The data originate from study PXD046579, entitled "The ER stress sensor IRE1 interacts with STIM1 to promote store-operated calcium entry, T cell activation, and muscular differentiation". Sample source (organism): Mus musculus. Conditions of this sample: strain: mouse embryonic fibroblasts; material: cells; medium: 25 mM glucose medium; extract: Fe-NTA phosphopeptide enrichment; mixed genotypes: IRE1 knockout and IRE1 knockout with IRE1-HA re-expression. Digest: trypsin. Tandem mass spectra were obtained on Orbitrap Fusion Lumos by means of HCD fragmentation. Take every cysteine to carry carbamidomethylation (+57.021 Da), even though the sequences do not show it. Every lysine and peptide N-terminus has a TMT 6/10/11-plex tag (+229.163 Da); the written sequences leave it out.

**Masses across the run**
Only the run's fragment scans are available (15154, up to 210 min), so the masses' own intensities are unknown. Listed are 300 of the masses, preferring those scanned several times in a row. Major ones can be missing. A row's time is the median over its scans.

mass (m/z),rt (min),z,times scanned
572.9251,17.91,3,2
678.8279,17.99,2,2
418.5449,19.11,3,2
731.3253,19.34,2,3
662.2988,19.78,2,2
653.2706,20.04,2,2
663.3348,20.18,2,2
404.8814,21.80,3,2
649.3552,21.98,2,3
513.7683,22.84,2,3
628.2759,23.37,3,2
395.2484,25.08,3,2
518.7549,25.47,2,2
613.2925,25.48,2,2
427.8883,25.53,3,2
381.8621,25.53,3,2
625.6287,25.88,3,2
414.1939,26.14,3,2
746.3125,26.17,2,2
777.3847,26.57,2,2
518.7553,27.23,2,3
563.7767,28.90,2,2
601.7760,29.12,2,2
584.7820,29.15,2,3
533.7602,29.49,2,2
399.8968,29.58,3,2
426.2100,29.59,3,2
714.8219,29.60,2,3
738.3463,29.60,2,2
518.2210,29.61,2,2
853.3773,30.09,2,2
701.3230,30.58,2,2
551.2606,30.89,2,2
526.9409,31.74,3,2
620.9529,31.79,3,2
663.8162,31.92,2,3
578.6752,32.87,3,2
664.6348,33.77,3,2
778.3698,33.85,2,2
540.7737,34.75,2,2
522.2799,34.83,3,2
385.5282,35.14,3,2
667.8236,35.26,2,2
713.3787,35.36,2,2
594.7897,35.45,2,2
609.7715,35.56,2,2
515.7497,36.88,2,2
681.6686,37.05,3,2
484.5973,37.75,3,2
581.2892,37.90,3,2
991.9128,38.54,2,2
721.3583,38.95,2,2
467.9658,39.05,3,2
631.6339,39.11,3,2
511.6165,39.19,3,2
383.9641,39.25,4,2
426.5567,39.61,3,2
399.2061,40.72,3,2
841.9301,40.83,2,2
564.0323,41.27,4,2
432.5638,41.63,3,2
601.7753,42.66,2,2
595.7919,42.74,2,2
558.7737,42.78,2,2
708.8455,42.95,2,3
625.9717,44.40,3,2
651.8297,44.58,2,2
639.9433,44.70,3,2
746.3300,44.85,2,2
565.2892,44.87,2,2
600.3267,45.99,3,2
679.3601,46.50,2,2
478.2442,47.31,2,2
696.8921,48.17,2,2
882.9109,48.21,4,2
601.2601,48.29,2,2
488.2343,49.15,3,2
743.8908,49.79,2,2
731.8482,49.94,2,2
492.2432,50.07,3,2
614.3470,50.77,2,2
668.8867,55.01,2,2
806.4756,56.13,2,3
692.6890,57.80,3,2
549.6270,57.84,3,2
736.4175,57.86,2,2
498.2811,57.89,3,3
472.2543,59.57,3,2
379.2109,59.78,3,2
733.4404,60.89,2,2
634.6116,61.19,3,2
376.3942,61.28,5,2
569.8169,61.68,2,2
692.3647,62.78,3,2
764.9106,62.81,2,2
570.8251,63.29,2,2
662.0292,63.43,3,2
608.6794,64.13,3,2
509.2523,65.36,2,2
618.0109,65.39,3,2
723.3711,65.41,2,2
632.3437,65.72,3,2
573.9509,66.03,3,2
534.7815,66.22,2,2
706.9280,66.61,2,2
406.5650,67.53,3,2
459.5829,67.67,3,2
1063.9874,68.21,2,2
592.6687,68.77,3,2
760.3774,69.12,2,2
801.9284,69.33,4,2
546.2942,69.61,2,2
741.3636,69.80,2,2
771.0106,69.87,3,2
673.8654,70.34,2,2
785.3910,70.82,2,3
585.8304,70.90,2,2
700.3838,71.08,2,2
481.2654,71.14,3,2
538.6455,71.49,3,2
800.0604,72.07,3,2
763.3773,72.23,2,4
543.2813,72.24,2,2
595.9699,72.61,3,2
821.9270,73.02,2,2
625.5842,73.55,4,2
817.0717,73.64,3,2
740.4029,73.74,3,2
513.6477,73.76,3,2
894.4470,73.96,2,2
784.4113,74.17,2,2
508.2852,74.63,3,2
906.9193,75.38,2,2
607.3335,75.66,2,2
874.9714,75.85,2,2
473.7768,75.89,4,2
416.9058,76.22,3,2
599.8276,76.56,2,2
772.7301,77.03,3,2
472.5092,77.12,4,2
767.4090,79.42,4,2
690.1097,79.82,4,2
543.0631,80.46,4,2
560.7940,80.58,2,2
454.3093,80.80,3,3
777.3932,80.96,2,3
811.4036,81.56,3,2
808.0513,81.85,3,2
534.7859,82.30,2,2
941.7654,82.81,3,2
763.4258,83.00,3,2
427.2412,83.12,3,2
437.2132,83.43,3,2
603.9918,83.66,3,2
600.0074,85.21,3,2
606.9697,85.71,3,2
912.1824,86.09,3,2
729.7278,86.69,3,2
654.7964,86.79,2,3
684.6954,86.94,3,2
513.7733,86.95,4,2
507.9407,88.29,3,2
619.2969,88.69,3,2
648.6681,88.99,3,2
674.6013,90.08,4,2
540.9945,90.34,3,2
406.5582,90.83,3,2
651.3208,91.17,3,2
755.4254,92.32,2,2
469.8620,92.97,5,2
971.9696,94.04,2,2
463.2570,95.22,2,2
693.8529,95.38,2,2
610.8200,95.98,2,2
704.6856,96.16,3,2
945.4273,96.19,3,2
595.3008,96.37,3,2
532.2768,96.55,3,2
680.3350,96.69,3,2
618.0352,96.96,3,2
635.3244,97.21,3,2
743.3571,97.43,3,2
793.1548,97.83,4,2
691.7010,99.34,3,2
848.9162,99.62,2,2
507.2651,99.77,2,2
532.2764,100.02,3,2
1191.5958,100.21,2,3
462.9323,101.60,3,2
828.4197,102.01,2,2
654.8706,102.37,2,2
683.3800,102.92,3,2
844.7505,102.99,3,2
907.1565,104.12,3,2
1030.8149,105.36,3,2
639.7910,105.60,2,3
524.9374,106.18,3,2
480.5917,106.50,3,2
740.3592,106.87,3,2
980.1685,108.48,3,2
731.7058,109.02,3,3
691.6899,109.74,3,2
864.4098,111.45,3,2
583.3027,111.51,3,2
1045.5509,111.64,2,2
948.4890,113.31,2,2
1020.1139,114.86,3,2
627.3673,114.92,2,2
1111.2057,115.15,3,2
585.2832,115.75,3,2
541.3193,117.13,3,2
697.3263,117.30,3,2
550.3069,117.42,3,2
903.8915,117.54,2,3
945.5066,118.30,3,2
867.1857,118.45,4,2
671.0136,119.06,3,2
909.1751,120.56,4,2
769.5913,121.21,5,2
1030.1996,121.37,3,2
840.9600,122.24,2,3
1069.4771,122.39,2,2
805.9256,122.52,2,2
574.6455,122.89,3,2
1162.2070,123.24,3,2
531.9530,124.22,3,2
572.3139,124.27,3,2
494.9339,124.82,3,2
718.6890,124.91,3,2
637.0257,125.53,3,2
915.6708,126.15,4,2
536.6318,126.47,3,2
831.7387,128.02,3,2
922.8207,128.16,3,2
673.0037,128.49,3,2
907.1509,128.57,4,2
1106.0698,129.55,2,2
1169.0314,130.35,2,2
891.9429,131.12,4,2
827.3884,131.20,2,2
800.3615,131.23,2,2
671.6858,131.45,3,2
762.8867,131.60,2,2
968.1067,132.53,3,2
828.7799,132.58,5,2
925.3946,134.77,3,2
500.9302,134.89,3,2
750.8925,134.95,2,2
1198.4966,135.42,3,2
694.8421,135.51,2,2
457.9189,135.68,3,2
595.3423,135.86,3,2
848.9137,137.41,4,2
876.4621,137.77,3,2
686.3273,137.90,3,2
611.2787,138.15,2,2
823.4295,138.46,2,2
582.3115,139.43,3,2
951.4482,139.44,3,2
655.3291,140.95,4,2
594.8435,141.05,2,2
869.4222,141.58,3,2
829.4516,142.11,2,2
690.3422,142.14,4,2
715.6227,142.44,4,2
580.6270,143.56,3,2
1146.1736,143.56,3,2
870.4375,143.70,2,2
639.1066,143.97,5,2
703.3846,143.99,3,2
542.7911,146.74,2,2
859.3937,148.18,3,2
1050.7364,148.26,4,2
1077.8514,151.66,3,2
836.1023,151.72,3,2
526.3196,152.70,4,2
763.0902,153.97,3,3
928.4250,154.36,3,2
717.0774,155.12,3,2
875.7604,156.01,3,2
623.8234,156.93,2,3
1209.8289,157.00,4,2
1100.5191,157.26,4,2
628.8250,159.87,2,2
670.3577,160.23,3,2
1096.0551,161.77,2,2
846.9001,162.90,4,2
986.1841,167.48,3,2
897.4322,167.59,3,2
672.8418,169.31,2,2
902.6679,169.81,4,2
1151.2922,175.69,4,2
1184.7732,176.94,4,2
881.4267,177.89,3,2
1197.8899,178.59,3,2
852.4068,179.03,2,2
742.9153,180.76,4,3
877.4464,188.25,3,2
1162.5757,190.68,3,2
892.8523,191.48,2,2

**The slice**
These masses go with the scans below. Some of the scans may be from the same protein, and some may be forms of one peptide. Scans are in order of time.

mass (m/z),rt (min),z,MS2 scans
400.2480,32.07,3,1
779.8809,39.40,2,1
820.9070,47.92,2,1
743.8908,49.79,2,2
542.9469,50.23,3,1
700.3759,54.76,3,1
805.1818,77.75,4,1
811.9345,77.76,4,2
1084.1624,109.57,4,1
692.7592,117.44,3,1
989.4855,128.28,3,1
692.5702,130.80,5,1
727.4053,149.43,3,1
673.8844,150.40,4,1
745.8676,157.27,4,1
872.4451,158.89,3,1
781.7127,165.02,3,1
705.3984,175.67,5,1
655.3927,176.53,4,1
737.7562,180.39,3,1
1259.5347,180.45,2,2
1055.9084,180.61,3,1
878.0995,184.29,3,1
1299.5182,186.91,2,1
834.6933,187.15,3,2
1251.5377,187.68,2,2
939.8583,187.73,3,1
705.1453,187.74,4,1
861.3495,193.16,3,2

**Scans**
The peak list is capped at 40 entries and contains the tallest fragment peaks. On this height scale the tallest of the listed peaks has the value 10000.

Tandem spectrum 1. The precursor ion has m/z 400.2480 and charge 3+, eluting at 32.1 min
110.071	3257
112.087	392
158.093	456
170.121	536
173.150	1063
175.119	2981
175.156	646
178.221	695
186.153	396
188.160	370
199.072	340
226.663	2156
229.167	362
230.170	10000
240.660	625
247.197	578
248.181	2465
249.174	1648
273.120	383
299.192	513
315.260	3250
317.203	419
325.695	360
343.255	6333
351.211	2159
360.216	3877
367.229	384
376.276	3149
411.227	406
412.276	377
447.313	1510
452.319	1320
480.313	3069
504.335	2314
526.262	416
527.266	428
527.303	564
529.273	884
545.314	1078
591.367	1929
Annotated peaks: 110.07 -> imm. H, 230.17 -> tag ion, 240.66 -> b2²⁺, 273.12 -> internal-QSG, 315.26 -> a1, 343.26 -> b1, 351.21 -> y5-H2O²⁺, 360.22 -> y5²⁺, 376.28 -> y1, 447.31 -> y2, 452.32 -> a2, 480.31 -> b2, 504.34 -> y3, 591.37 -> y4
Top candidate: IHQSGAK
Certainty: confident, 99%

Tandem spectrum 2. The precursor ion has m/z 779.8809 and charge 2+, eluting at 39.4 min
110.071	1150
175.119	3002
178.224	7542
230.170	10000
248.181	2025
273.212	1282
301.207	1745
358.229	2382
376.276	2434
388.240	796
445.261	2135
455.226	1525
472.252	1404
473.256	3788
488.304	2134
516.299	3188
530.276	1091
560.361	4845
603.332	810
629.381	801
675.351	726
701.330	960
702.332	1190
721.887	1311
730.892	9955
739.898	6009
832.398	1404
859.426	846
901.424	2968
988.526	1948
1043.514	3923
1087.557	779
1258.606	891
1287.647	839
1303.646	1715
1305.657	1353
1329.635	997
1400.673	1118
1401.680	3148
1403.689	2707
Annotated peaks: 230.17 -> tag ion, 358.23 -> b1, 376.28 -> y1, 445.26 -> a2, 473.26 -> b2, 530.28 -> b3, 560.36 -> y3, 629.38 -> y4-H3PO4, 701.33 -> b5-NH3, 730.89 -> p-H3PO4²⁺, 832.40 -> b6, 901.42 -> b7-H3PO4, 988.53 -> y8-H3PO4
Top candidate: QDGTSNS[Phospho]PSK
Certainty: confident, 99%

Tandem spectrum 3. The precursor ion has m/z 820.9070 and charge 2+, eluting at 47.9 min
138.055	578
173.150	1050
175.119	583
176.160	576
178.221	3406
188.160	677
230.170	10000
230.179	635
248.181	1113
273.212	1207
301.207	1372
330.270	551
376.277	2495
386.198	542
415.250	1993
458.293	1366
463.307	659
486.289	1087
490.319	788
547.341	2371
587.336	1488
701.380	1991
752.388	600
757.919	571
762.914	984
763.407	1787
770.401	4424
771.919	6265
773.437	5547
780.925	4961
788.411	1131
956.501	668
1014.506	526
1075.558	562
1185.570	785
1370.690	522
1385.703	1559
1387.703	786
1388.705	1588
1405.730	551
Annotated peaks: 230.17 -> tag ion, 273.21 -> a1, 301.21 -> b1, 376.28 -> y1, 415.25 -> b2, 458.29 -> a3, 486.29 -> b3, 490.32 -> y2, 547.34 -> y3, 587.34 -> b4, 701.38 -> b5, 770.40 -> b6-H3PO4, 771.92 -> p-H3PO4²⁺, 773.44 -> y5, 956.50 -> y7-H3PO4
Top candidate: ANATNS[Phospho]PEGNK
Certainty: confident, 99%

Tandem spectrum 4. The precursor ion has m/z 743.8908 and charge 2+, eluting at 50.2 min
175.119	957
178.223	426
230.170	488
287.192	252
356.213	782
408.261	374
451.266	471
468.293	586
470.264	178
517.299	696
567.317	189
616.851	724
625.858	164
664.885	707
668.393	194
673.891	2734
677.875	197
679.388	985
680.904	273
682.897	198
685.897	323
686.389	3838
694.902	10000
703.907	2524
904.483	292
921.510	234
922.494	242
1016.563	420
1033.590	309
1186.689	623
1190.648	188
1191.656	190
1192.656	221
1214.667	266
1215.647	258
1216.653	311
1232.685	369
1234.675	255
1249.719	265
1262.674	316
Annotated peaks: 175.12 -> y1, 230.17 -> tag ion, 287.19 -> b1, 356.21 -> b2-H3PO4, 451.27 -> y4-NH3, 468.29 -> y4, 517.30 -> y9²⁺, 679.39 -> y6, 694.90 -> p-H3PO4²⁺, 921.51 -> b7-H3PO4, 1016.56 -> y9-NH3, 1033.59 -> y9
Top candidate: GS[Phospho]PTRPNPPVR
Certainty: confident, 99%

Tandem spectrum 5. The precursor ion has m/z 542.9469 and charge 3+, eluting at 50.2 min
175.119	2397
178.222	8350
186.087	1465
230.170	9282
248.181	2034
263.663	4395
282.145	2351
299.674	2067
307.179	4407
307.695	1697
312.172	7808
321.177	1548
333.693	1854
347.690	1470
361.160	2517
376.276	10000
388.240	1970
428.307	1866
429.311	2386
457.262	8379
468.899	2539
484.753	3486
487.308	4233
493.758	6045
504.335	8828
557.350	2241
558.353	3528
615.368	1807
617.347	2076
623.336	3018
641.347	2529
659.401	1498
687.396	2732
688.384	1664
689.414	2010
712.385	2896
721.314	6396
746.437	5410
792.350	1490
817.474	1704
Annotated peaks: 186.09 -> internal-AGG, 230.17 -> tag ion, 376.28 -> y1, 388.24 -> b2, 457.26 -> b3-H3PO4, 487.31 -> y2-NH3, 504.34 -> y2, 615.37 -> y3-NH3, 641.35 -> b5-H3PO4, 689.41 -> y4, 712.39 -> b6-H3PO4, 721.31 -> b5-H2O, 746.44 -> y5, 792.35 -> b6-H2O, 817.47 -> y6
Top candidate: SAS[Phospho]PSAAGGQQK
Certainty: confident, 98%

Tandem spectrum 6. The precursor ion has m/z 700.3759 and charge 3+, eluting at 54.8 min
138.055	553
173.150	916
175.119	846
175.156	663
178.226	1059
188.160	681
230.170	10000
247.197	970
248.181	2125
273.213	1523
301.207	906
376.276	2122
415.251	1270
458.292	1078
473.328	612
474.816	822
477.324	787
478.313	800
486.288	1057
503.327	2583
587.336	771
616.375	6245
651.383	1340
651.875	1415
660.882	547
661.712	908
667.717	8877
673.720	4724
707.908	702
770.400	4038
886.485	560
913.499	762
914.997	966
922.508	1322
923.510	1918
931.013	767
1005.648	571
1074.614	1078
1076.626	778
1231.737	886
Compared with scan 3, this peptide measures about 458.31 Da heavier. Recurring here: scan 3's b1, b2, b3, b4 and y1. Moved by the same mass: scan 3's y3 to 1005.65 (y5 here), y5 to 1231.74 (y7 here).
Annotated peaks: 230.17 -> tag ion, 273.21 -> a1, 301.21 -> b1, 376.28 -> y1, 415.25 -> b2, 458.29 -> a3, 474.82 -> y4²⁺, 477.32 -> y2, 486.29 -> b3, 503.33 -> y5²⁺, 587.34 -> b4, 616.38 -> y7²⁺, 667.72 -> p-H3PO4³⁺, 707.91 -> y9-H3PO4²⁺, 770.40 -> b6-H3PO4, 1005.65 -> y5, 1231.74 -> y7
Top candidate: ANATNS[Phospho]PEGNKTK
Certainty: confident, 99%

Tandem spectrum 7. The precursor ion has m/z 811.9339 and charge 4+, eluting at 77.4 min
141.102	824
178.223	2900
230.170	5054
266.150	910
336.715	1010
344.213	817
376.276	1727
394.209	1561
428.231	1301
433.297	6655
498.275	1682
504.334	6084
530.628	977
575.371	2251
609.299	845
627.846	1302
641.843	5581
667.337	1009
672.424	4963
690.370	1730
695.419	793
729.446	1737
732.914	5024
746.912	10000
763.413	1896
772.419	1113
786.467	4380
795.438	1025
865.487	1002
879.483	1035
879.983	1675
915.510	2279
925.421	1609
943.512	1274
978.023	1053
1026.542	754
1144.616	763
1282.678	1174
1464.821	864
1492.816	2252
Annotated peaks: 230.17 -> tag ion, 266.15 -> internal-PPA, 336.72 -> y5²⁺, 344.21 -> b1, 376.28 -> y1, 394.21 -> internal-PPAQ, 428.23 -> b7³⁺, 433.30 -> y2, 498.28 -> b9³⁺, 504.33 -> y3, 530.63 -> b10³⁺, 575.37 -> y4, 609.30 -> internal-PPAQSQ, 641.84 -> b7²⁺, 667.34 -> b4, 672.42 -> y5, 690.37 -> b8²⁺, 729.45 -> y6, 746.91 -> b9²⁺, 786.47 -> y7, 795.44 -> b10²⁺, 879.48 -> b12²⁺, 879.98 -> b12²⁺ 13C, 915.51 -> y8, 925.42 -> b6, 943.51 -> b13²⁺, 978.02 -> b14-H2O²⁺, 1026.54 -> y9-NH3, 1144.62 -> y10, 1282.68 -> b7, 1464.82 -> a9, 1492.82 -> b9
Top candidate: NEGHEEKPLPPAQSQTQEGGPAAGK
Certainty: confident, 99%

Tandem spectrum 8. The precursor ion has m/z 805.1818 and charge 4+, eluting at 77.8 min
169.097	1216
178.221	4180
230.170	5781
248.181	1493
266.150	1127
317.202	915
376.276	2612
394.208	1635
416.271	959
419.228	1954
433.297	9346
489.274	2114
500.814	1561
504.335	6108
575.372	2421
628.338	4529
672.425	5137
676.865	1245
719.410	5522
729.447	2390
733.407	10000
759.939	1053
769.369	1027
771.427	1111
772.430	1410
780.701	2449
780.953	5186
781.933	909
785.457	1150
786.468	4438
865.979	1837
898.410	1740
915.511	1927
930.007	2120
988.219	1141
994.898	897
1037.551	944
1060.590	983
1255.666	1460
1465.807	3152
Annotated peaks: 169.10 -> internal-PA, 230.17 -> tag ion, 266.15 -> internal-PPA, 317.20 -> b1, 376.28 -> y1, 394.21 -> internal-PPAQ, 416.27 -> y2-NH3, 419.23 -> b7³⁺, 433.30 -> y2, 489.27 -> b9³⁺, 504.34 -> y3, 575.37 -> y4, 628.34 -> b7²⁺, 672.43 -> y5, 676.87 -> b8²⁺, 729.45 -> y6, 733.41 -> b9²⁺, 769.37 -> b5, 781.93 -> b10²⁺, 786.47 -> y7, 865.98 -> b12²⁺, 898.41 -> b6, 915.51 -> y8, 930.01 -> b13²⁺, 1037.55 -> b15²⁺, 1255.67 -> b7, 1465.81 -> b9
Top candidate: SEGHEEKPLPPAQSQTQEGGPAAGK
Certainty: confident, 99%

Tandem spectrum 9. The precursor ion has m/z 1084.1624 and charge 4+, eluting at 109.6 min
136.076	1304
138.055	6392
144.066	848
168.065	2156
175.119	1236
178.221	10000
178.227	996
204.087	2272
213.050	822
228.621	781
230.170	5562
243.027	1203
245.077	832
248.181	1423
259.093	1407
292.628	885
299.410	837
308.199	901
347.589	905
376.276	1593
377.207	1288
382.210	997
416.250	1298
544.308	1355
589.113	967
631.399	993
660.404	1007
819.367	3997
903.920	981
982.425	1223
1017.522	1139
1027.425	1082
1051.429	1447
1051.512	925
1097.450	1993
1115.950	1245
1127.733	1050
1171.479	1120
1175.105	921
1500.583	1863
Annotated peaks: 136.08 -> imm. Y, 175.12 -> y1, 230.17 -> tag ion, 416.25 -> b1, 544.31 -> b2, 819.37 -> b4, 982.43 -> b5, 1027.43 -> y9, 1051.43 -> y18²⁺, 1097.45 -> b6, 1115.95 -> y19²⁺, 1500.58 -> y13
Top candidate: WQCDYDNDCGDNSDEESCTPRPCSESEFSCANGR
Certainty: fairly confident, 90%

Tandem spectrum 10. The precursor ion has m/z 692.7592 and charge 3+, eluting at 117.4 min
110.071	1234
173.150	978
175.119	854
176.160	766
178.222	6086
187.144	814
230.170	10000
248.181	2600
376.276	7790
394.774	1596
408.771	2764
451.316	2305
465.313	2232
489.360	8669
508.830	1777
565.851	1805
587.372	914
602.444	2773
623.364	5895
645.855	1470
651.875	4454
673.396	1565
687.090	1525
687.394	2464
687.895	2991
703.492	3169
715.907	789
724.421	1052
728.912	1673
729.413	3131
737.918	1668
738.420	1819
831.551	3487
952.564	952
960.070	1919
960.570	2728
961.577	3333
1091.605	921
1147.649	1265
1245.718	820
Annotated peaks: 230.17 -> tag ion, 376.28 -> y1, 408.77 -> b4²⁺, 465.31 -> b5²⁺, 489.36 -> y2, 508.83 -> b6²⁺, 565.85 -> b7²⁺, 602.44 -> y3, 623.36 -> b8²⁺, 651.88 -> b9²⁺, 687.09 -> p-NH3³⁺, 687.39 -> b10²⁺, 687.90 -> b10²⁺ 13C, 703.49 -> y4, 728.91 -> b11-H2O²⁺, 737.92 -> b11²⁺, 738.42 -> b11²⁺ 13C, 831.55 -> y6, 1147.65 -> y9, 1245.72 -> b8
Top candidate: GKATISNDGATILK
Certainty: confident, 99%

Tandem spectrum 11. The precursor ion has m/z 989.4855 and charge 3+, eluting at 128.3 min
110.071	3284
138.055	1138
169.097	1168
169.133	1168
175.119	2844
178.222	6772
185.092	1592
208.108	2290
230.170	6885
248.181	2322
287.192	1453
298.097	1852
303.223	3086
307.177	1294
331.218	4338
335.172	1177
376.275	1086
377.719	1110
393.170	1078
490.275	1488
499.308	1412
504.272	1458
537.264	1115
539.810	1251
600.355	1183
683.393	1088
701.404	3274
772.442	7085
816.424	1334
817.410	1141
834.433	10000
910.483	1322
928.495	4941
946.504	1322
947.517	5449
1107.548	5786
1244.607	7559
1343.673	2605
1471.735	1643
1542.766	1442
Annotated peaks: 110.07 -> imm. H, 169.10 -> internal-PA, 175.12 -> y1, 230.17 -> tag ion, 298.10 -> internal-HC, 303.22 -> a1, 331.22 -> b1, 499.31 -> b3, 537.26 -> y5, 600.36 -> b4, 683.39 -> b5-H2O, 701.40 -> b5, 772.44 -> b6, 816.42 -> y8-H2O, 817.41 -> y8-NH3, 834.43 -> y8, 928.50 -> b8-H3PO4, 947.52 -> y9, 1107.55 -> y10, 1244.61 -> y11, 1343.67 -> y12, 1471.74 -> y13, 1542.77 -> y14
Top candidate: TPATTASS[Phospho]PVTTAQVHCLPLSSSSTR
Certainty: doubtful, 30%
Other possibilities: TPATTASSPVTT[Phospho]AQVHCLPLSSSSTR, doubtful, 30%; TPATTASSPVT[Phospho]TAQVHCLPLSSSSTR, doubtful, 25%; TPATTAS[Phospho]SPVTTAQVHCLPLSSSSTR, doubtful, 10%
The fragments leave the site open.

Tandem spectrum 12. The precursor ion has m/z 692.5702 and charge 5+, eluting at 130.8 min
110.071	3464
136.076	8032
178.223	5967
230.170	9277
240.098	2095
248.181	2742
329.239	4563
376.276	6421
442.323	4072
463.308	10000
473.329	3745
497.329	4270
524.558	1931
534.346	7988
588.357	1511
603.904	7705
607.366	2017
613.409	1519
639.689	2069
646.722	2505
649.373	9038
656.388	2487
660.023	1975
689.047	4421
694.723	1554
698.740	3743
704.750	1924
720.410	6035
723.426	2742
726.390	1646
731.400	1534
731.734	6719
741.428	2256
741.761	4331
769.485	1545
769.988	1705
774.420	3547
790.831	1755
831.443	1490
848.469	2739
Annotated peaks: 110.07 -> imm. H, 136.08 -> imm. Y, 230.17 -> tag ion, 329.24 -> b1, 376.28 -> y1, 442.32 -> b2, 463.31 -> y2, 534.35 -> y3, 603.90 -> b8-H3PO4²⁺, 639.69 -> b14³⁺, 649.37 -> y4, 720.41 -> y5, 731.40 -> b16³⁺, 741.43 -> b10-NH3²⁺, 769.49 -> b11-H3PO4²⁺, 769.99 -> b11-H3PO4²⁺ 13C, 831.44 -> y6-NH3, 848.47 -> y6
Top candidate: VIPALGKS[Phospho]PPHHSGFQQYQQADASK
Certainty: confident, 99%

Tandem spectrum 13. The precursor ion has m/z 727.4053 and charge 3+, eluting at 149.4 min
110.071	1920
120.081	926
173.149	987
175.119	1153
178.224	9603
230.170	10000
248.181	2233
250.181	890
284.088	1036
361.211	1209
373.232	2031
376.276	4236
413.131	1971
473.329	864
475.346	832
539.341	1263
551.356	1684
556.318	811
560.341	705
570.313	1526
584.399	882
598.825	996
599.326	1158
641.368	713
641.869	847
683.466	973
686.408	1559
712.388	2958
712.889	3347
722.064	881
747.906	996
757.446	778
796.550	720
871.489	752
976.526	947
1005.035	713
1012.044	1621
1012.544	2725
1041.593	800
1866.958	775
Annotated peaks: 120.08 -> imm. F, 230.17 -> tag ion, 361.21 -> b1, 376.28 -> y1, 539.34 -> y2, 570.31 -> b5²⁺, 598.83 -> b6²⁺, 599.33 -> b6²⁺ 13C, 686.41 -> y3, 712.39 -> b8²⁺, 712.89 -> b8²⁺ 13C, 747.91 -> b9²⁺, 757.45 -> y4, 871.49 -> y5, 1041.59 -> y7
Top candidate: MYKEEGLNAFYK
Certainty: confident, 99%

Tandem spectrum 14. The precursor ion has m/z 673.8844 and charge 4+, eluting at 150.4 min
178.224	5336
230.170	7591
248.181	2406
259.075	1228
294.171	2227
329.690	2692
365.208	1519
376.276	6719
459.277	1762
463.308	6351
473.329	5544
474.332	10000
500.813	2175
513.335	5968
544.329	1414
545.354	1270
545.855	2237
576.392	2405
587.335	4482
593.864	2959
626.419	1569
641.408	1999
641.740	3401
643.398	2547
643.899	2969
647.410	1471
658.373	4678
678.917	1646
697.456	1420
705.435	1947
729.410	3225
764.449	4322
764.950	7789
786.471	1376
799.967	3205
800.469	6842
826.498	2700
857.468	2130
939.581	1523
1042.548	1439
Annotated peaks: 230.17 -> tag ion, 376.28 -> y1, 463.31 -> y2, 500.81 -> b5²⁺, 544.33 -> b6²⁺, 576.39 -> y3, 587.34 -> internal-KND, 593.86 -> b7²⁺, 643.40 -> b8²⁺, 643.90 -> b8²⁺ 13C, 678.92 -> b9²⁺, 705.44 -> y4, 764.45 -> b12²⁺, 764.95 -> b12²⁺ 13C, 799.97 -> b13²⁺
Top candidate: AIKNDSVVAGGGAIEM[Oxidation]ELSK
Certainty: confident, 99%

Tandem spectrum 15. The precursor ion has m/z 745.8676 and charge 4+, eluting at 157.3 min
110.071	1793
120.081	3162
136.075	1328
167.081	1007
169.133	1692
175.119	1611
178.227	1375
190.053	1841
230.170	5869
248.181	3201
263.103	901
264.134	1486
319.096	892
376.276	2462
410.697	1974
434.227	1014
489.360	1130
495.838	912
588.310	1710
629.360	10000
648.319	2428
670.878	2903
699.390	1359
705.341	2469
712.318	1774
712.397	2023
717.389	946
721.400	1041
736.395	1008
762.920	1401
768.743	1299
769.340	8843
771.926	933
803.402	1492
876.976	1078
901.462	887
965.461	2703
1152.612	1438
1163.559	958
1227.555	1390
Annotated peaks: 120.08 -> imm. F, 136.08 -> imm. Y, 175.12 -> y1, 230.17 -> tag ion, 263.10 -> internal-FD, 434.23 -> b2, 588.31 -> y6, 629.36 -> y11²⁺, 648.32 -> b4-CH4SO, 670.88 -> y12-H3PO4²⁺, 705.34 -> b5-CH4SO, 712.32 -> b4, 721.40 -> y13-H3PO4²⁺, 769.34 -> b5, 771.93 -> y14-H3PO4²⁺, 803.40 -> y9, 901.46 -> b7-CH4SO, 965.46 -> b7, 1163.56 -> b9-CH4SO, 1227.56 -> b9
Top candidate: GM[Oxidation]YDGPVFDLTTT[Phospho]PKGGTPAGSTR
Certainty: fairly confident, 95%

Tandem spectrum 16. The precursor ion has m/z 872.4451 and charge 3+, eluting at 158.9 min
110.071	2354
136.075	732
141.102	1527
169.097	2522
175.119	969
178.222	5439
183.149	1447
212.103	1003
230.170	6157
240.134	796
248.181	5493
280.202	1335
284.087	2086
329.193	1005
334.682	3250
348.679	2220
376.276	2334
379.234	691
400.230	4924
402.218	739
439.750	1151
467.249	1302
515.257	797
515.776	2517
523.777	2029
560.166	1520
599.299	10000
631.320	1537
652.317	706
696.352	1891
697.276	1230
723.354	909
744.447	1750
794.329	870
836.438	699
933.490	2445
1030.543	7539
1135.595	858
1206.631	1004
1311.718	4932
Annotated peaks: 110.07 -> imm. H, 141.10 -> internal-AP-CO, 169.10 -> internal-AP, 175.12 -> y1, 230.17 -> tag ion, 240.13 -> internal-AAP, 329.19 -> y3, 379.23 -> internal-PALP, 400.23 -> y4, 402.22 -> b2, 467.25 -> y9²⁺, 515.26 -> y5, 515.78 -> y10²⁺, 599.30 -> b5-H3PO4, 631.32 -> internal-PPLAHD, 652.32 -> y6, 696.35 -> b6-H3PO4, 697.28 -> b5, 723.35 -> y7, 794.33 -> b6, 836.44 -> y8, 933.49 -> y9, 1030.54 -> y10, 1135.60 -> b11-H3PO4, 1206.63 -> b12-H3PO4, 1311.72 -> y13
Top candidate: GDGGT[Phospho]PPIGTAAPALPPLAHDAPGR
Certainty: confident, 99%

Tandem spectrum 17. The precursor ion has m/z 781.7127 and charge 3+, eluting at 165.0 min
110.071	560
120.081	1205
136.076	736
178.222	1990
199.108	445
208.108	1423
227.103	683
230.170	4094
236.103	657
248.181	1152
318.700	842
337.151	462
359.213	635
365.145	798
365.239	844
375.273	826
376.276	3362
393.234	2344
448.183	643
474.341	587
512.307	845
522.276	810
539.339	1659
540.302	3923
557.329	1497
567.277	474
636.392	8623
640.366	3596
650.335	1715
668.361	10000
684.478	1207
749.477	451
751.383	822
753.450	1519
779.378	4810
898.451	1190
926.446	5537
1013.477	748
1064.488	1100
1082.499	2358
Annotated peaks: 120.08 -> imm. F, 136.08 -> imm. Y, 199.11 -> internal-PE-CO, 227.10 -> internal-PE, 230.17 -> tag ion, 318.70 -> y3²⁺, 359.21 -> b1, 376.28 -> y1, 522.28 -> b2, 539.34 -> y2, 636.39 -> y3, 650.34 -> b3, 749.48 -> y4, 751.38 -> a4, 779.38 -> b4, 898.45 -> a5, 926.45 -> b5, 1013.48 -> b6, 1082.50 -> b7-H3PO4
Top candidate: EYQEFSS[Phospho]PETSLPYK
Certainty: leaning, 70%
Other possibilities: EYQEFSSPETS[Phospho]LPYK, doubtful, 15%; EYQEFSSPET[Phospho]SLPYK, doubtful, 10%
The fragments leave the site open.

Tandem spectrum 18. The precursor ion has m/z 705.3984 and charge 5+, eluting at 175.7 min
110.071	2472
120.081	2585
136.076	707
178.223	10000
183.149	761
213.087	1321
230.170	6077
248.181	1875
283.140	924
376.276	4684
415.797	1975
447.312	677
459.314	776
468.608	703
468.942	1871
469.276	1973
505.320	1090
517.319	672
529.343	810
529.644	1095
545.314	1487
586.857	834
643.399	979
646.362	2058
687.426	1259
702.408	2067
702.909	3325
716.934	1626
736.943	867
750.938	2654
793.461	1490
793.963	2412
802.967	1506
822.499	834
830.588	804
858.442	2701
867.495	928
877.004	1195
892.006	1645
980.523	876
Annotated peaks: 120.08 -> imm. F, 230.17 -> tag ion, 283.14 -> internal-PGQ, 376.28 -> y1, 415.80 -> y3²⁺, 459.31 -> y4²⁺, 517.32 -> a3, 529.34 -> y6-H3PO4²⁺, 545.31 -> b3, 586.86 -> y7-H3PO4²⁺, 643.40 -> y8-H3PO4²⁺, 646.36 -> b4, 716.93 -> y9-H3PO4²⁺, 750.94 -> b10²⁺, 830.59 -> y3, 858.44 -> b6, 892.01 -> b13²⁺
Top candidate: DSITPDIATKPGQPLFLDS[Phospho]ASPKK
Certainty: leaning, 70%
Other possibilities: DSITPDIATKPGQPLFLDSAS[Phospho]PKK, doubtful, 25%
The fragments leave the site open.

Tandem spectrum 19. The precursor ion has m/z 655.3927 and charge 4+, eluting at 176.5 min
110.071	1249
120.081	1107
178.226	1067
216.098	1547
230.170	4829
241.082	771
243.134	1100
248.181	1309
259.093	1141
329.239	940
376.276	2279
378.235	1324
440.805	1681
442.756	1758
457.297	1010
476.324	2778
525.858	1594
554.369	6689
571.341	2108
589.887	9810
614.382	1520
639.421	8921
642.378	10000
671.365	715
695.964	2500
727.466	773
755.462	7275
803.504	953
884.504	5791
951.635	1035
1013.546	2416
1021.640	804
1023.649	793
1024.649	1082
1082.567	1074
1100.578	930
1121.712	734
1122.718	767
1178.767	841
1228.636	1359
Annotated peaks: 120.08 -> imm. F, 216.10 -> internal-SQ, 230.17 -> tag ion, 241.08 -> internal-EE-H2O, 243.13 -> internal-LE, 259.09 -> internal-EE, 329.24 -> b1, 376.28 -> y1, 440.81 -> y3²⁺, 457.30 -> b2, 476.32 -> y4²⁺, 525.86 -> y5²⁺, 554.37 -> y6²⁺, 571.34 -> b4, 589.89 -> y7²⁺, 614.38 -> a5, 639.42 -> y8²⁺, 642.38 -> b5, 695.96 -> y9²⁺, 727.47 -> a6, 755.46 -> b6, 803.50 -> y11²⁺, 884.50 -> b7, 951.64 -> y4, 1013.55 -> b8, 1082.57 -> b9-H2O, 1100.58 -> b9, 1178.77 -> y7, 1228.64 -> b10
Top candidate: VQGGALEESQLVAGVAFKK
Certainty: confident, 99%

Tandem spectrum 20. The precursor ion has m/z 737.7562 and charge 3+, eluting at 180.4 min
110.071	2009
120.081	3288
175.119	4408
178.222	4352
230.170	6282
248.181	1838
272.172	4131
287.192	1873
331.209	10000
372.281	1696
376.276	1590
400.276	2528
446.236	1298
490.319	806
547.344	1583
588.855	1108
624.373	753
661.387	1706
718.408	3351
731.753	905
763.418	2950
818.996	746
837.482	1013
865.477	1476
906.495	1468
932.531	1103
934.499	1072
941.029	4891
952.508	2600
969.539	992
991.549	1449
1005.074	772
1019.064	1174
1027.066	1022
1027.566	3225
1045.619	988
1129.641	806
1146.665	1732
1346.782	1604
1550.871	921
Annotated peaks: 120.08 -> imm. F, 175.12 -> y1, 230.17 -> tag ion, 287.19 -> b1, 331.21 -> y3, 372.28 -> a2, 400.28 -> b2, 446.24 -> y4, 547.34 -> b3, 661.39 -> b4, 718.41 -> b5, 731.75 -> p-H2O³⁺, 819.00 -> b11²⁺, 837.48 -> a6, 865.48 -> b6, 906.50 -> y14²⁺, 932.53 -> y6, 934.50 -> b7-H2O, 941.03 -> b13²⁺, 952.51 -> b7, 969.54 -> b14²⁺, 1045.62 -> y7, 1129.64 -> y8-NH3, 1146.67 -> y8, 1346.78 -> y10, 1550.87 -> y12
Top candidate: GIFNGFSITLKEDGVR
Certainty: confident, 99%

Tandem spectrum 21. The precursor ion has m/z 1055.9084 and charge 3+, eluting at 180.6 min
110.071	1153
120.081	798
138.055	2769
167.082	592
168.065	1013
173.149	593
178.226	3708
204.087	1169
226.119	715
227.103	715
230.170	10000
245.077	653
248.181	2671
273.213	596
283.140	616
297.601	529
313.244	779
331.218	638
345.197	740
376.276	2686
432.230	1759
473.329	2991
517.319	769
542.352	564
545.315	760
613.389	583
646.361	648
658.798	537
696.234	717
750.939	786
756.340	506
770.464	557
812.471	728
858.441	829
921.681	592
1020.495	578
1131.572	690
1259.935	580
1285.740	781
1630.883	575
Annotated peaks: 120.08 -> imm. F, 230.17 -> tag ion, 283.14 -> internal-PGQ, 345.20 -> b1, 376.28 -> y1, 432.23 -> b2, 473.33 -> y2, 517.32 -> a3, 542.35 -> y3-H3PO4, 545.32 -> b3, 613.39 -> y4-H3PO4, 646.36 -> b4, 750.94 -> b10²⁺, 858.44 -> b6, 1285.74 -> y10-H3PO4
Top candidate: DSITPDIATKPGQPLFLDSAS[Phospho]PK
Certainty: fairly confident, 95%

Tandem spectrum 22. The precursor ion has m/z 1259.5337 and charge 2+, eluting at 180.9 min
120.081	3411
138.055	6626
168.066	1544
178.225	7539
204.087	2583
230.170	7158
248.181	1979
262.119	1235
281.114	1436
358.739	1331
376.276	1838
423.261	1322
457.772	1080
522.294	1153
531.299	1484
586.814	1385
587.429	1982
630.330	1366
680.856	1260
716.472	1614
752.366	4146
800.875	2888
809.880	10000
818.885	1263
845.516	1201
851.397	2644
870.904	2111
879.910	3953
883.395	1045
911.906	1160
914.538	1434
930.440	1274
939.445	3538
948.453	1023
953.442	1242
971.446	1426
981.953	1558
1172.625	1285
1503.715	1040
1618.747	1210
Annotated peaks: 120.08 -> imm. F, 230.17 -> tag ion, 262.12 -> internal-GFG, 281.11 -> y2, 587.43 -> b1, 716.47 -> b2, 752.37 -> b9-H3PO4²⁺, 809.88 -> b10-H3PO4²⁺, 845.52 -> b3, 883.40 -> b11-H3PO4²⁺, 911.91 -> b12-H3PO4²⁺, 914.54 -> b4-H3PO4, 1172.63 -> b6-H3PO4, 1503.72 -> b9-H3PO4, 1618.75 -> b10-H3PO4
Top candidate: KEES[Phospho]EESEDDM[Oxidation]GFGLFD
Certainty: confident, 99%

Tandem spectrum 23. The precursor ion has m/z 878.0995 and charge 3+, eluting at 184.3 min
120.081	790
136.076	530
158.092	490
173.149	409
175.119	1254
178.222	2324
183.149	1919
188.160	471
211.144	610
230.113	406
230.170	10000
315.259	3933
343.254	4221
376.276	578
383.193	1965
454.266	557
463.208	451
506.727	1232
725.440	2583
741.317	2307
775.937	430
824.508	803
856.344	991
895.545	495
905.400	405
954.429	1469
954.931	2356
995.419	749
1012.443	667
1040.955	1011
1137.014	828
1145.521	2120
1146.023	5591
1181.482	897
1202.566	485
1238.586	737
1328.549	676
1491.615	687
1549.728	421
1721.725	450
Annotated peaks: 120.08 -> imm. F, 136.08 -> imm. Y, 158.09 -> y1-NH3, 175.12 -> y1, 183.15 -> internal-PI-CO, 211.14 -> internal-PI, 230.11 -> internal-TQ, 230.17 -> tag ion, 315.26 -> a1, 343.25 -> b1, 383.19 -> internal-PIGD, 463.21 -> y4, 506.73 -> y8²⁺, 725.44 -> b5, 741.32 -> y6, 824.51 -> b6, 856.34 -> y7, 895.55 -> b7, 954.43 -> y16²⁺, 954.93 -> y16²⁺ 13C, 995.42 -> y8-NH3, 1012.44 -> y8, 1137.01 -> y20-NH3²⁺, 1145.52 -> y20²⁺, 1146.02 -> y20²⁺ 13C, 1181.48 -> y10-NH3, 1328.55 -> y11-NH3, 1491.62 -> y12-NH3
Top candidate: LPIGDVATQYFADRDMFCAGR
Certainty: fairly confident, 90%

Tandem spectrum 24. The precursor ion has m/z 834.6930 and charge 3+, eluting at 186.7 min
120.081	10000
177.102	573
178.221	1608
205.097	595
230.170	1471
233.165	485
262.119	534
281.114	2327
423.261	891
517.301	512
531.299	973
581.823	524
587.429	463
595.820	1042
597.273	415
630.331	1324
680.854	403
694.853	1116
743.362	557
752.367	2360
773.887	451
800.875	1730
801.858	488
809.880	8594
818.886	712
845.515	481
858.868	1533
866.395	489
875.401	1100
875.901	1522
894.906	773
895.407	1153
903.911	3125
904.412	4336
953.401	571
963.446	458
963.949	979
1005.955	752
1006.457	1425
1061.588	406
Against scan 22, the neutral mass is about 16.00 Da lighter. The peaks in common include that scan's b1, b3 and y2.
Annotated peaks: 120.08 -> imm. F, 177.10 -> internal-GF-CO, 205.10 -> internal-GF, 230.17 -> tag ion, 262.12 -> internal-GFG, 281.11 -> y2, 423.26 -> b3²⁺, 531.30 -> b5²⁺, 587.43 -> b1, 595.82 -> b6²⁺, 630.33 -> b7-H3PO4²⁺, 694.85 -> b8-H3PO4²⁺, 752.37 -> b9-H3PO4²⁺, 809.88 -> b10-H3PO4²⁺, 845.52 -> b3, 858.87 -> b10²⁺, 875.40 -> b11-H3PO4²⁺, 875.90 -> b11-H3PO4²⁺ 13C, 903.91 -> b12-H3PO4²⁺, 904.41 -> b12-H3PO4²⁺ 13C, 1005.96 -> b14-H3PO4²⁺, 1006.46 -> b14-H3PO4²⁺ 13C, 1061.59 -> b5
Top candidate: KEESEES[Phospho]EDDMGFGLFD
Certainty: confident, 99%

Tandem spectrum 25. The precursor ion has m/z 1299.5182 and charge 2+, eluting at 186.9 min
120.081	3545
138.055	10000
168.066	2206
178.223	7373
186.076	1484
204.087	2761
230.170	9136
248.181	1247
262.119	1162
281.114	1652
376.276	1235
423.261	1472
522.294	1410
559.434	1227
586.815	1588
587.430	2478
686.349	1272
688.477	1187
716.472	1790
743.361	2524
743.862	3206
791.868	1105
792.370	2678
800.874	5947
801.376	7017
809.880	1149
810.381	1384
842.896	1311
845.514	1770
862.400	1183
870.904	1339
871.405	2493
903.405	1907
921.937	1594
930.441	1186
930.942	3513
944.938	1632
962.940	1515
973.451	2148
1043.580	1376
Compared with scan 22, this peptide measures about 79.97 Da heavier. The peaks in common include that scan's b1, b2, b3 and y2.
Annotated peaks: 120.08 -> imm. F, 230.17 -> tag ion, 281.11 -> y2, 559.43 -> a1, 587.43 -> b1, 688.48 -> a2, 716.47 -> b2, 845.51 -> b3, 1043.58 -> b5-H3PO4
Top candidate: KEES[Phospho]EES[Phospho]EDDM[Oxidation]GFGLFD
Certainty: fairly confident, 90%

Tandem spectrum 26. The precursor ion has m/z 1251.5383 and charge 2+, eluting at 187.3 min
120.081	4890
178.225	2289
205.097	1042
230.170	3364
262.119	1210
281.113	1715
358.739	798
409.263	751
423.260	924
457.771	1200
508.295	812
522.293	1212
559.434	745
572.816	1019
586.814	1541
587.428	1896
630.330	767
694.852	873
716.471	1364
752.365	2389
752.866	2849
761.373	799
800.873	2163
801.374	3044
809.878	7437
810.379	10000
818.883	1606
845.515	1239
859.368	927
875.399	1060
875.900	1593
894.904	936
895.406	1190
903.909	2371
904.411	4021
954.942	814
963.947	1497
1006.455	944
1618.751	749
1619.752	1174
The same neutral mass as scan 24, at another charge. A modification may sit on another residue here, which would move the fragments between the two sites. Recurring here: scan 24's b1, b3 and y2.
Annotated peaks: 120.08 -> imm. F, 230.17 -> tag ion, 262.12 -> internal-GFG, 281.11 -> y2, 559.43 -> a1, 587.43 -> b1, 694.85 -> b8-H3PO4²⁺, 716.47 -> b2, 752.37 -> b9-H3PO4²⁺, 752.87 -> b9-H3PO4²⁺ 13C, 809.88 -> b10-H3PO4²⁺, 810.38 -> b10-H3PO4²⁺ 13C, 845.52 -> b3, 875.40 -> b11-H3PO4²⁺, 875.90 -> b11-H3PO4²⁺ 13C, 903.91 -> b12-H3PO4²⁺, 904.41 -> b12-H3PO4²⁺ 13C, 1618.75 -> b10-H3PO4, 1619.75 -> b10-H3PO4 13C
Top candidate: KEES[Phospho]EESEDDMGFGLFD
Certainty: confident, 99%

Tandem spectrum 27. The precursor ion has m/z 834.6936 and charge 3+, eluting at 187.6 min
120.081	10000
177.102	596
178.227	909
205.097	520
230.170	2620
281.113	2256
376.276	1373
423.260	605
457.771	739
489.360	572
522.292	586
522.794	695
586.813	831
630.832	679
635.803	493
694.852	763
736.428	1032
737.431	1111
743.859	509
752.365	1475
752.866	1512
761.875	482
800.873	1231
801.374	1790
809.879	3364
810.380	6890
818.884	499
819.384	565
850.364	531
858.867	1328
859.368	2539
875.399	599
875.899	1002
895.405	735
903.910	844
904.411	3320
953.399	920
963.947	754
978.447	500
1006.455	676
Same precursor as scan 24. A modification may sit on another residue here, which would move the fragments between the two sites. The peaks in common include that scan's b3²⁺, b10²⁺ and y2.
Annotated peaks: 120.08 -> imm. F, 177.10 -> internal-GF-CO, 205.10 -> internal-GF, 230.17 -> tag ion, 281.11 -> y2, 423.26 -> b3²⁺, 457.77 -> b4-H3PO4²⁺, 522.29 -> b5-H3PO4²⁺, 522.79 -> b5-H3PO4²⁺ 13C, 586.81 -> b6-H3PO4²⁺, 635.80 -> b6²⁺, 694.85 -> b8-H3PO4²⁺, 752.37 -> b9-H3PO4²⁺, 752.87 -> b9-H3PO4²⁺ 13C, 809.88 -> b10-H3PO4²⁺, 850.36 -> b10-NH3²⁺, 858.87 -> b10²⁺, 859.37 -> b10²⁺ 13C, 875.40 -> b11-H3PO4²⁺, 875.90 -> b11-H3PO4²⁺ 13C, 903.91 -> b12-H3PO4²⁺
Top candidate: KEES[Phospho]EESEDDMGFGLFD
Certainty: confident, 99%

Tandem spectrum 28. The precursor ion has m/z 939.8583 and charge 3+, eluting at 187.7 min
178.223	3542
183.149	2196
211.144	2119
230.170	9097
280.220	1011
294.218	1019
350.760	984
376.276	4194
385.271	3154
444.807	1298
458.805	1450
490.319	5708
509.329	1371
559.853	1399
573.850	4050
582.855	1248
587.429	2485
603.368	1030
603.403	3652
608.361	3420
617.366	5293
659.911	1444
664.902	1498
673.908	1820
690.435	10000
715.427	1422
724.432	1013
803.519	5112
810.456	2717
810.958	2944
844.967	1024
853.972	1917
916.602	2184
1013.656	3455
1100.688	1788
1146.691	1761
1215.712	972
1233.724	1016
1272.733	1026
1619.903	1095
Annotated peaks: 183.15 -> internal-PL-CO, 211.14 -> internal-PL, 230.17 -> tag ion, 294.22 -> b1²⁺, 350.76 -> b2²⁺, 376.28 -> y1, 385.27 -> b3-H3PO4²⁺, 458.81 -> y6²⁺, 490.32 -> y2, 509.33 -> b5-H3PO4²⁺, 573.85 -> b6-H3PO4²⁺, 587.43 -> b1, 603.40 -> y3, 608.36 -> y9²⁺, 617.37 -> b7-H3PO4²⁺, 673.91 -> b8-H3PO4²⁺, 690.44 -> y4, 724.43 -> b9-H3PO4²⁺, 803.52 -> y5, 810.46 -> b11-H3PO4²⁺, 810.96 -> b11-H3PO4²⁺ 13C, 853.97 -> b12-H3PO4²⁺, 916.60 -> y6, 1013.66 -> y7, 1100.69 -> y8, 1146.69 -> b6-H3PO4, 1215.71 -> y9, 1233.72 -> b7-H3PO4, 1272.73 -> y10, 1619.90 -> b11-H3PO4
Top candidate: KLS[Phospho]FTESLTGDSPLLSLNK
Certainty: fairly confident, 90%
Other possibilities: KLSFT[Phospho]ESLTGDSPLLSLNK, doubtful, 5%
The fragments leave the site open.

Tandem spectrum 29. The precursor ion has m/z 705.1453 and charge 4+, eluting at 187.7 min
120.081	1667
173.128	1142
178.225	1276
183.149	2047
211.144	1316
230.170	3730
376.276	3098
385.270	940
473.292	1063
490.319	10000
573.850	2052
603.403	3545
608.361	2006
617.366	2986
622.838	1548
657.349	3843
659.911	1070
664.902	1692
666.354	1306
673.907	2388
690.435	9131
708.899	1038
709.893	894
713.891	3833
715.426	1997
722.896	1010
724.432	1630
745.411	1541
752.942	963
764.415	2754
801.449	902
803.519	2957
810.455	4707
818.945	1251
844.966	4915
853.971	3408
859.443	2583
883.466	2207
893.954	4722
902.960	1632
Same neutral mass as scan 28, in a different charge state and at about the same time. The peaks in common include scan 28's y1, y2, y3, y4, y5 and y9²⁺.
Annotated peaks: 120.08 -> imm. F, 183.15 -> internal-PL-CO, 211.14 -> internal-PL, 230.17 -> tag ion, 376.28 -> y1, 385.27 -> b3-H3PO4²⁺, 473.29 -> y2-NH3, 490.32 -> y2, 573.85 -> b6-H3PO4²⁺, 603.40 -> y3, 608.36 -> y9²⁺, 617.37 -> b7-H3PO4²⁺, 622.84 -> b6²⁺, 657.35 -> b7-H2O²⁺, 666.35 -> b7²⁺, 673.91 -> b8-H3PO4²⁺, 690.44 -> y4, 713.89 -> b8-H2O²⁺, 722.90 -> b8²⁺, 724.43 -> b9-H3PO4²⁺, 752.94 -> b10-H3PO4²⁺, 764.42 -> b9-H2O²⁺, 803.52 -> y5, 810.46 -> b11-H3PO4²⁺, 853.97 -> b12-H3PO4²⁺, 859.44 -> b11²⁺, 893.95 -> b12-H2O²⁺, 902.96 -> b12²⁺
Top candidate: KLS[Phospho]FTESLTGDSPLLSLNK
Certainty: fairly confident, 95%

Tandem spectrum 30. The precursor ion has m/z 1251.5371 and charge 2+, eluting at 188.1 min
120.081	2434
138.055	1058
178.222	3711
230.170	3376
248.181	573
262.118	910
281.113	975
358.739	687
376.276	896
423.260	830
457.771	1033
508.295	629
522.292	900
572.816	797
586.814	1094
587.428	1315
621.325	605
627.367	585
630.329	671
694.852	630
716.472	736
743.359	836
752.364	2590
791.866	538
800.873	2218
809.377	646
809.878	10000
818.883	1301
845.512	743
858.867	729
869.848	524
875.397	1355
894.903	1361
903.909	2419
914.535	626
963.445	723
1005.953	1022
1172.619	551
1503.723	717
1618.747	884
The same precursor as scan 26. Recurring here: that scan's b1, b2, b3 and y2.
Annotated peaks: 120.08 -> imm. F, 230.17 -> tag ion, 262.12 -> internal-GFG, 281.11 -> y2, 587.43 -> b1, 694.85 -> b8-H3PO4²⁺, 716.47 -> b2, 752.36 -> b9-H3PO4²⁺, 809.88 -> b10-H3PO4²⁺, 845.51 -> b3, 858.87 -> b10²⁺, 875.40 -> b11-H3PO4²⁺, 903.91 -> b12-H3PO4²⁺, 914.54 -> b4-H3PO4, 1005.95 -> b14-H3PO4²⁺, 1172.62 -> b6-H3PO4, 1503.72 -> b9-H3PO4, 1618.75 -> b10-H3PO4
Top candidate: KEES[Phospho]EESEDDMGFGLFD
Certainty: confident, 99%

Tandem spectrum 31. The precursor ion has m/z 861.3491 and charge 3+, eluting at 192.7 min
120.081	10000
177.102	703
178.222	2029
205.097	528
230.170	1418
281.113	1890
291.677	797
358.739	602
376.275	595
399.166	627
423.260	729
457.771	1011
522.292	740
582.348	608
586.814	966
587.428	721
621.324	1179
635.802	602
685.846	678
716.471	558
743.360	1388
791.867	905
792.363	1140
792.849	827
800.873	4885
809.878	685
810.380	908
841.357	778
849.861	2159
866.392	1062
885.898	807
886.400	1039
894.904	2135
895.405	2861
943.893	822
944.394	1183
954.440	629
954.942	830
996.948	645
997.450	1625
Compared with scan 26, the neutral mass is about 79.96 Da heavier. The peaks in common include that scan's b1, b2 and y2.
Annotated peaks: 120.08 -> imm. F, 230.17 -> tag ion, 281.11 -> y2, 358.74 -> b2²⁺, 423.26 -> b3²⁺, 457.77 -> b4-H3PO4²⁺, 522.29 -> b5-H3PO4²⁺, 586.81 -> b6-H3PO4²⁺, 587.43 -> b1, 635.80 -> b6²⁺, 716.47 -> b2, 849.86 -> b10-H3PO4²⁺, 943.89 -> b12-H3PO4²⁺, 944.39 -> b12-H3PO4²⁺ 13C
Top candidate: KEES[Phospho]EES[Phospho]EDDMGFGLFD
Certainty: confident, 99%

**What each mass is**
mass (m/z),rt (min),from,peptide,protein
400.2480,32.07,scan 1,IHQSGAK,Cct7
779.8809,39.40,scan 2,QDGTSNS[Phospho]PSK,Znf800
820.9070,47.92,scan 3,ANATNS[Phospho]PEGNK,Znf800
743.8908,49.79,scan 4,GS[Phospho]PTRPNPPVR,Dpysl3
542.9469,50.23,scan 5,SAS[Phospho]PSAAGGQQK,Znf800
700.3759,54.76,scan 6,ANATNS[Phospho]PEGNKTK,Znf800
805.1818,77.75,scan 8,SEGHEEKPLPPAQSQTQEGGPAAGK,Map6
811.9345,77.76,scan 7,NEGHEEKPLPPAQSQTQEGGPAAGK,Map6
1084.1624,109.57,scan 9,WQCDYDNDCGDNSDEESCTPRPCSESEFSCANGR,Lrp1
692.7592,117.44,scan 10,GKATISNDGATILK,Cct7
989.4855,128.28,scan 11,TPATTASS[Phospho]PVTTAQVHCLPLSSSSTR (site uncertain),Nfkb1
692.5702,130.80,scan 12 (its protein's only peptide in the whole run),VIPALGKS[Phospho]PPHHSGFQQYQQADASK,Smg7 (rests on one peptide)
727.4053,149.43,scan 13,MYKEEGLNAFYK,Slc25a3
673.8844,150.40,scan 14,AIKNDSVVAGGGAIEM[Oxidation]ELSK,Cct7
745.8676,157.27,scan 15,GM[Oxidation]YDGPVFDLTTT[Phospho]PKGGTPAGSTR,Dpysl3
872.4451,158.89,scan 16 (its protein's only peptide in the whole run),GDGGT[Phospho]PPIGTAAPALPPLAHDAPGR,Ehmt2 (rests on one peptide)
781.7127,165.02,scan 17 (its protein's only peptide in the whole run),EYQEFSS[Phospho]PETSLPYK (site uncertain),Mybl2 (rests on one peptide)
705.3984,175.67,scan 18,DSITPDIATKPGQPLFLDS[Phospho]ASPKK (site uncertain),Znf800
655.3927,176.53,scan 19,VQGGALEESQLVAGVAFKK,Cct7
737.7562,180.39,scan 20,GIFNGFSITLKEDGVR,Slc25a3
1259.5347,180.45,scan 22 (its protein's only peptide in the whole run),KEES[Phospho]EESEDDM[Oxidation]GFGLFD,Rplp1 (rests on one peptide)
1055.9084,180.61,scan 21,DSITPDIATKPGQPLFLDSAS[Phospho]PK,Znf800
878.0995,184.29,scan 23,LPIGDVATQYFADRDMFCAGR,Cct7
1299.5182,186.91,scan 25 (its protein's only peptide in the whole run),KEES[Phospho]EES[Phospho]EDDM[Oxidation]GFGLFD,Rplp1 (rests on one peptide)
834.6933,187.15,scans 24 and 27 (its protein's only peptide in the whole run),KEES[Phospho]EESEDDMGFGLFD,Rplp1 (rests on one peptide)
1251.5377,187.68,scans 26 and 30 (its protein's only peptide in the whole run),KEES[Phospho]EESEDDMGFGLFD,Rplp1 (rests on one peptide)
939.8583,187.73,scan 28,KLS[Phospho]FTESLTGDSPLLSLNK (site uncertain),Nfkb1
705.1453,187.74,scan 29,KLS[Phospho]FTESLTGDSPLLSLNK,Nfkb1
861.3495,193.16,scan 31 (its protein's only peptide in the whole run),KEES[Phospho]EES[Phospho]EDDMGFGLFD,Rplp1 (rests on one peptide)

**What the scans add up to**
- Scans 1, 10, 14, 19 and 23: 5 peptides of T-complex protein 1 subunit eta (Cct7, P80313). These scans cover residues 54-67, 200-218, 281-287, 293-313 and 399-418 of its 544 residues.
- Scans 2, 3, 5, 6, 18 and 21: 6 peptides of Zinc finger protein 800 (Znf800, Q0VEE6). These scans cover residues 317-340, 458-469, 587-596 and 640-652 of its 662 residues.
- Scans 4 and 15: 2 peptides of Dihydropyrimidinase-related protein 3 (Dpysl3, Q62188). These scans cover residues 497-531 of its 570 residues.
- Scans 7 and 8: 2 peptides of Microtubule-associated protein 6 (Map6, Q7TSJ2). These scans cover residues 248-272 and 294-318 of its 906 residues.
- Scans 11, 28 and 29: 2 peptides of Nuclear factor NF-kappa-B p105 subunit (Nfkb1, P25799). These scans cover residues 890-915 and 938-956 of its 971 residues.
- Scans 13 and 20: 2 peptides of Solute carrier family 25 member 3 (Slc25a3, Q8VEM8). These scans cover residues 97-112 and 202-213 of its 357 residues.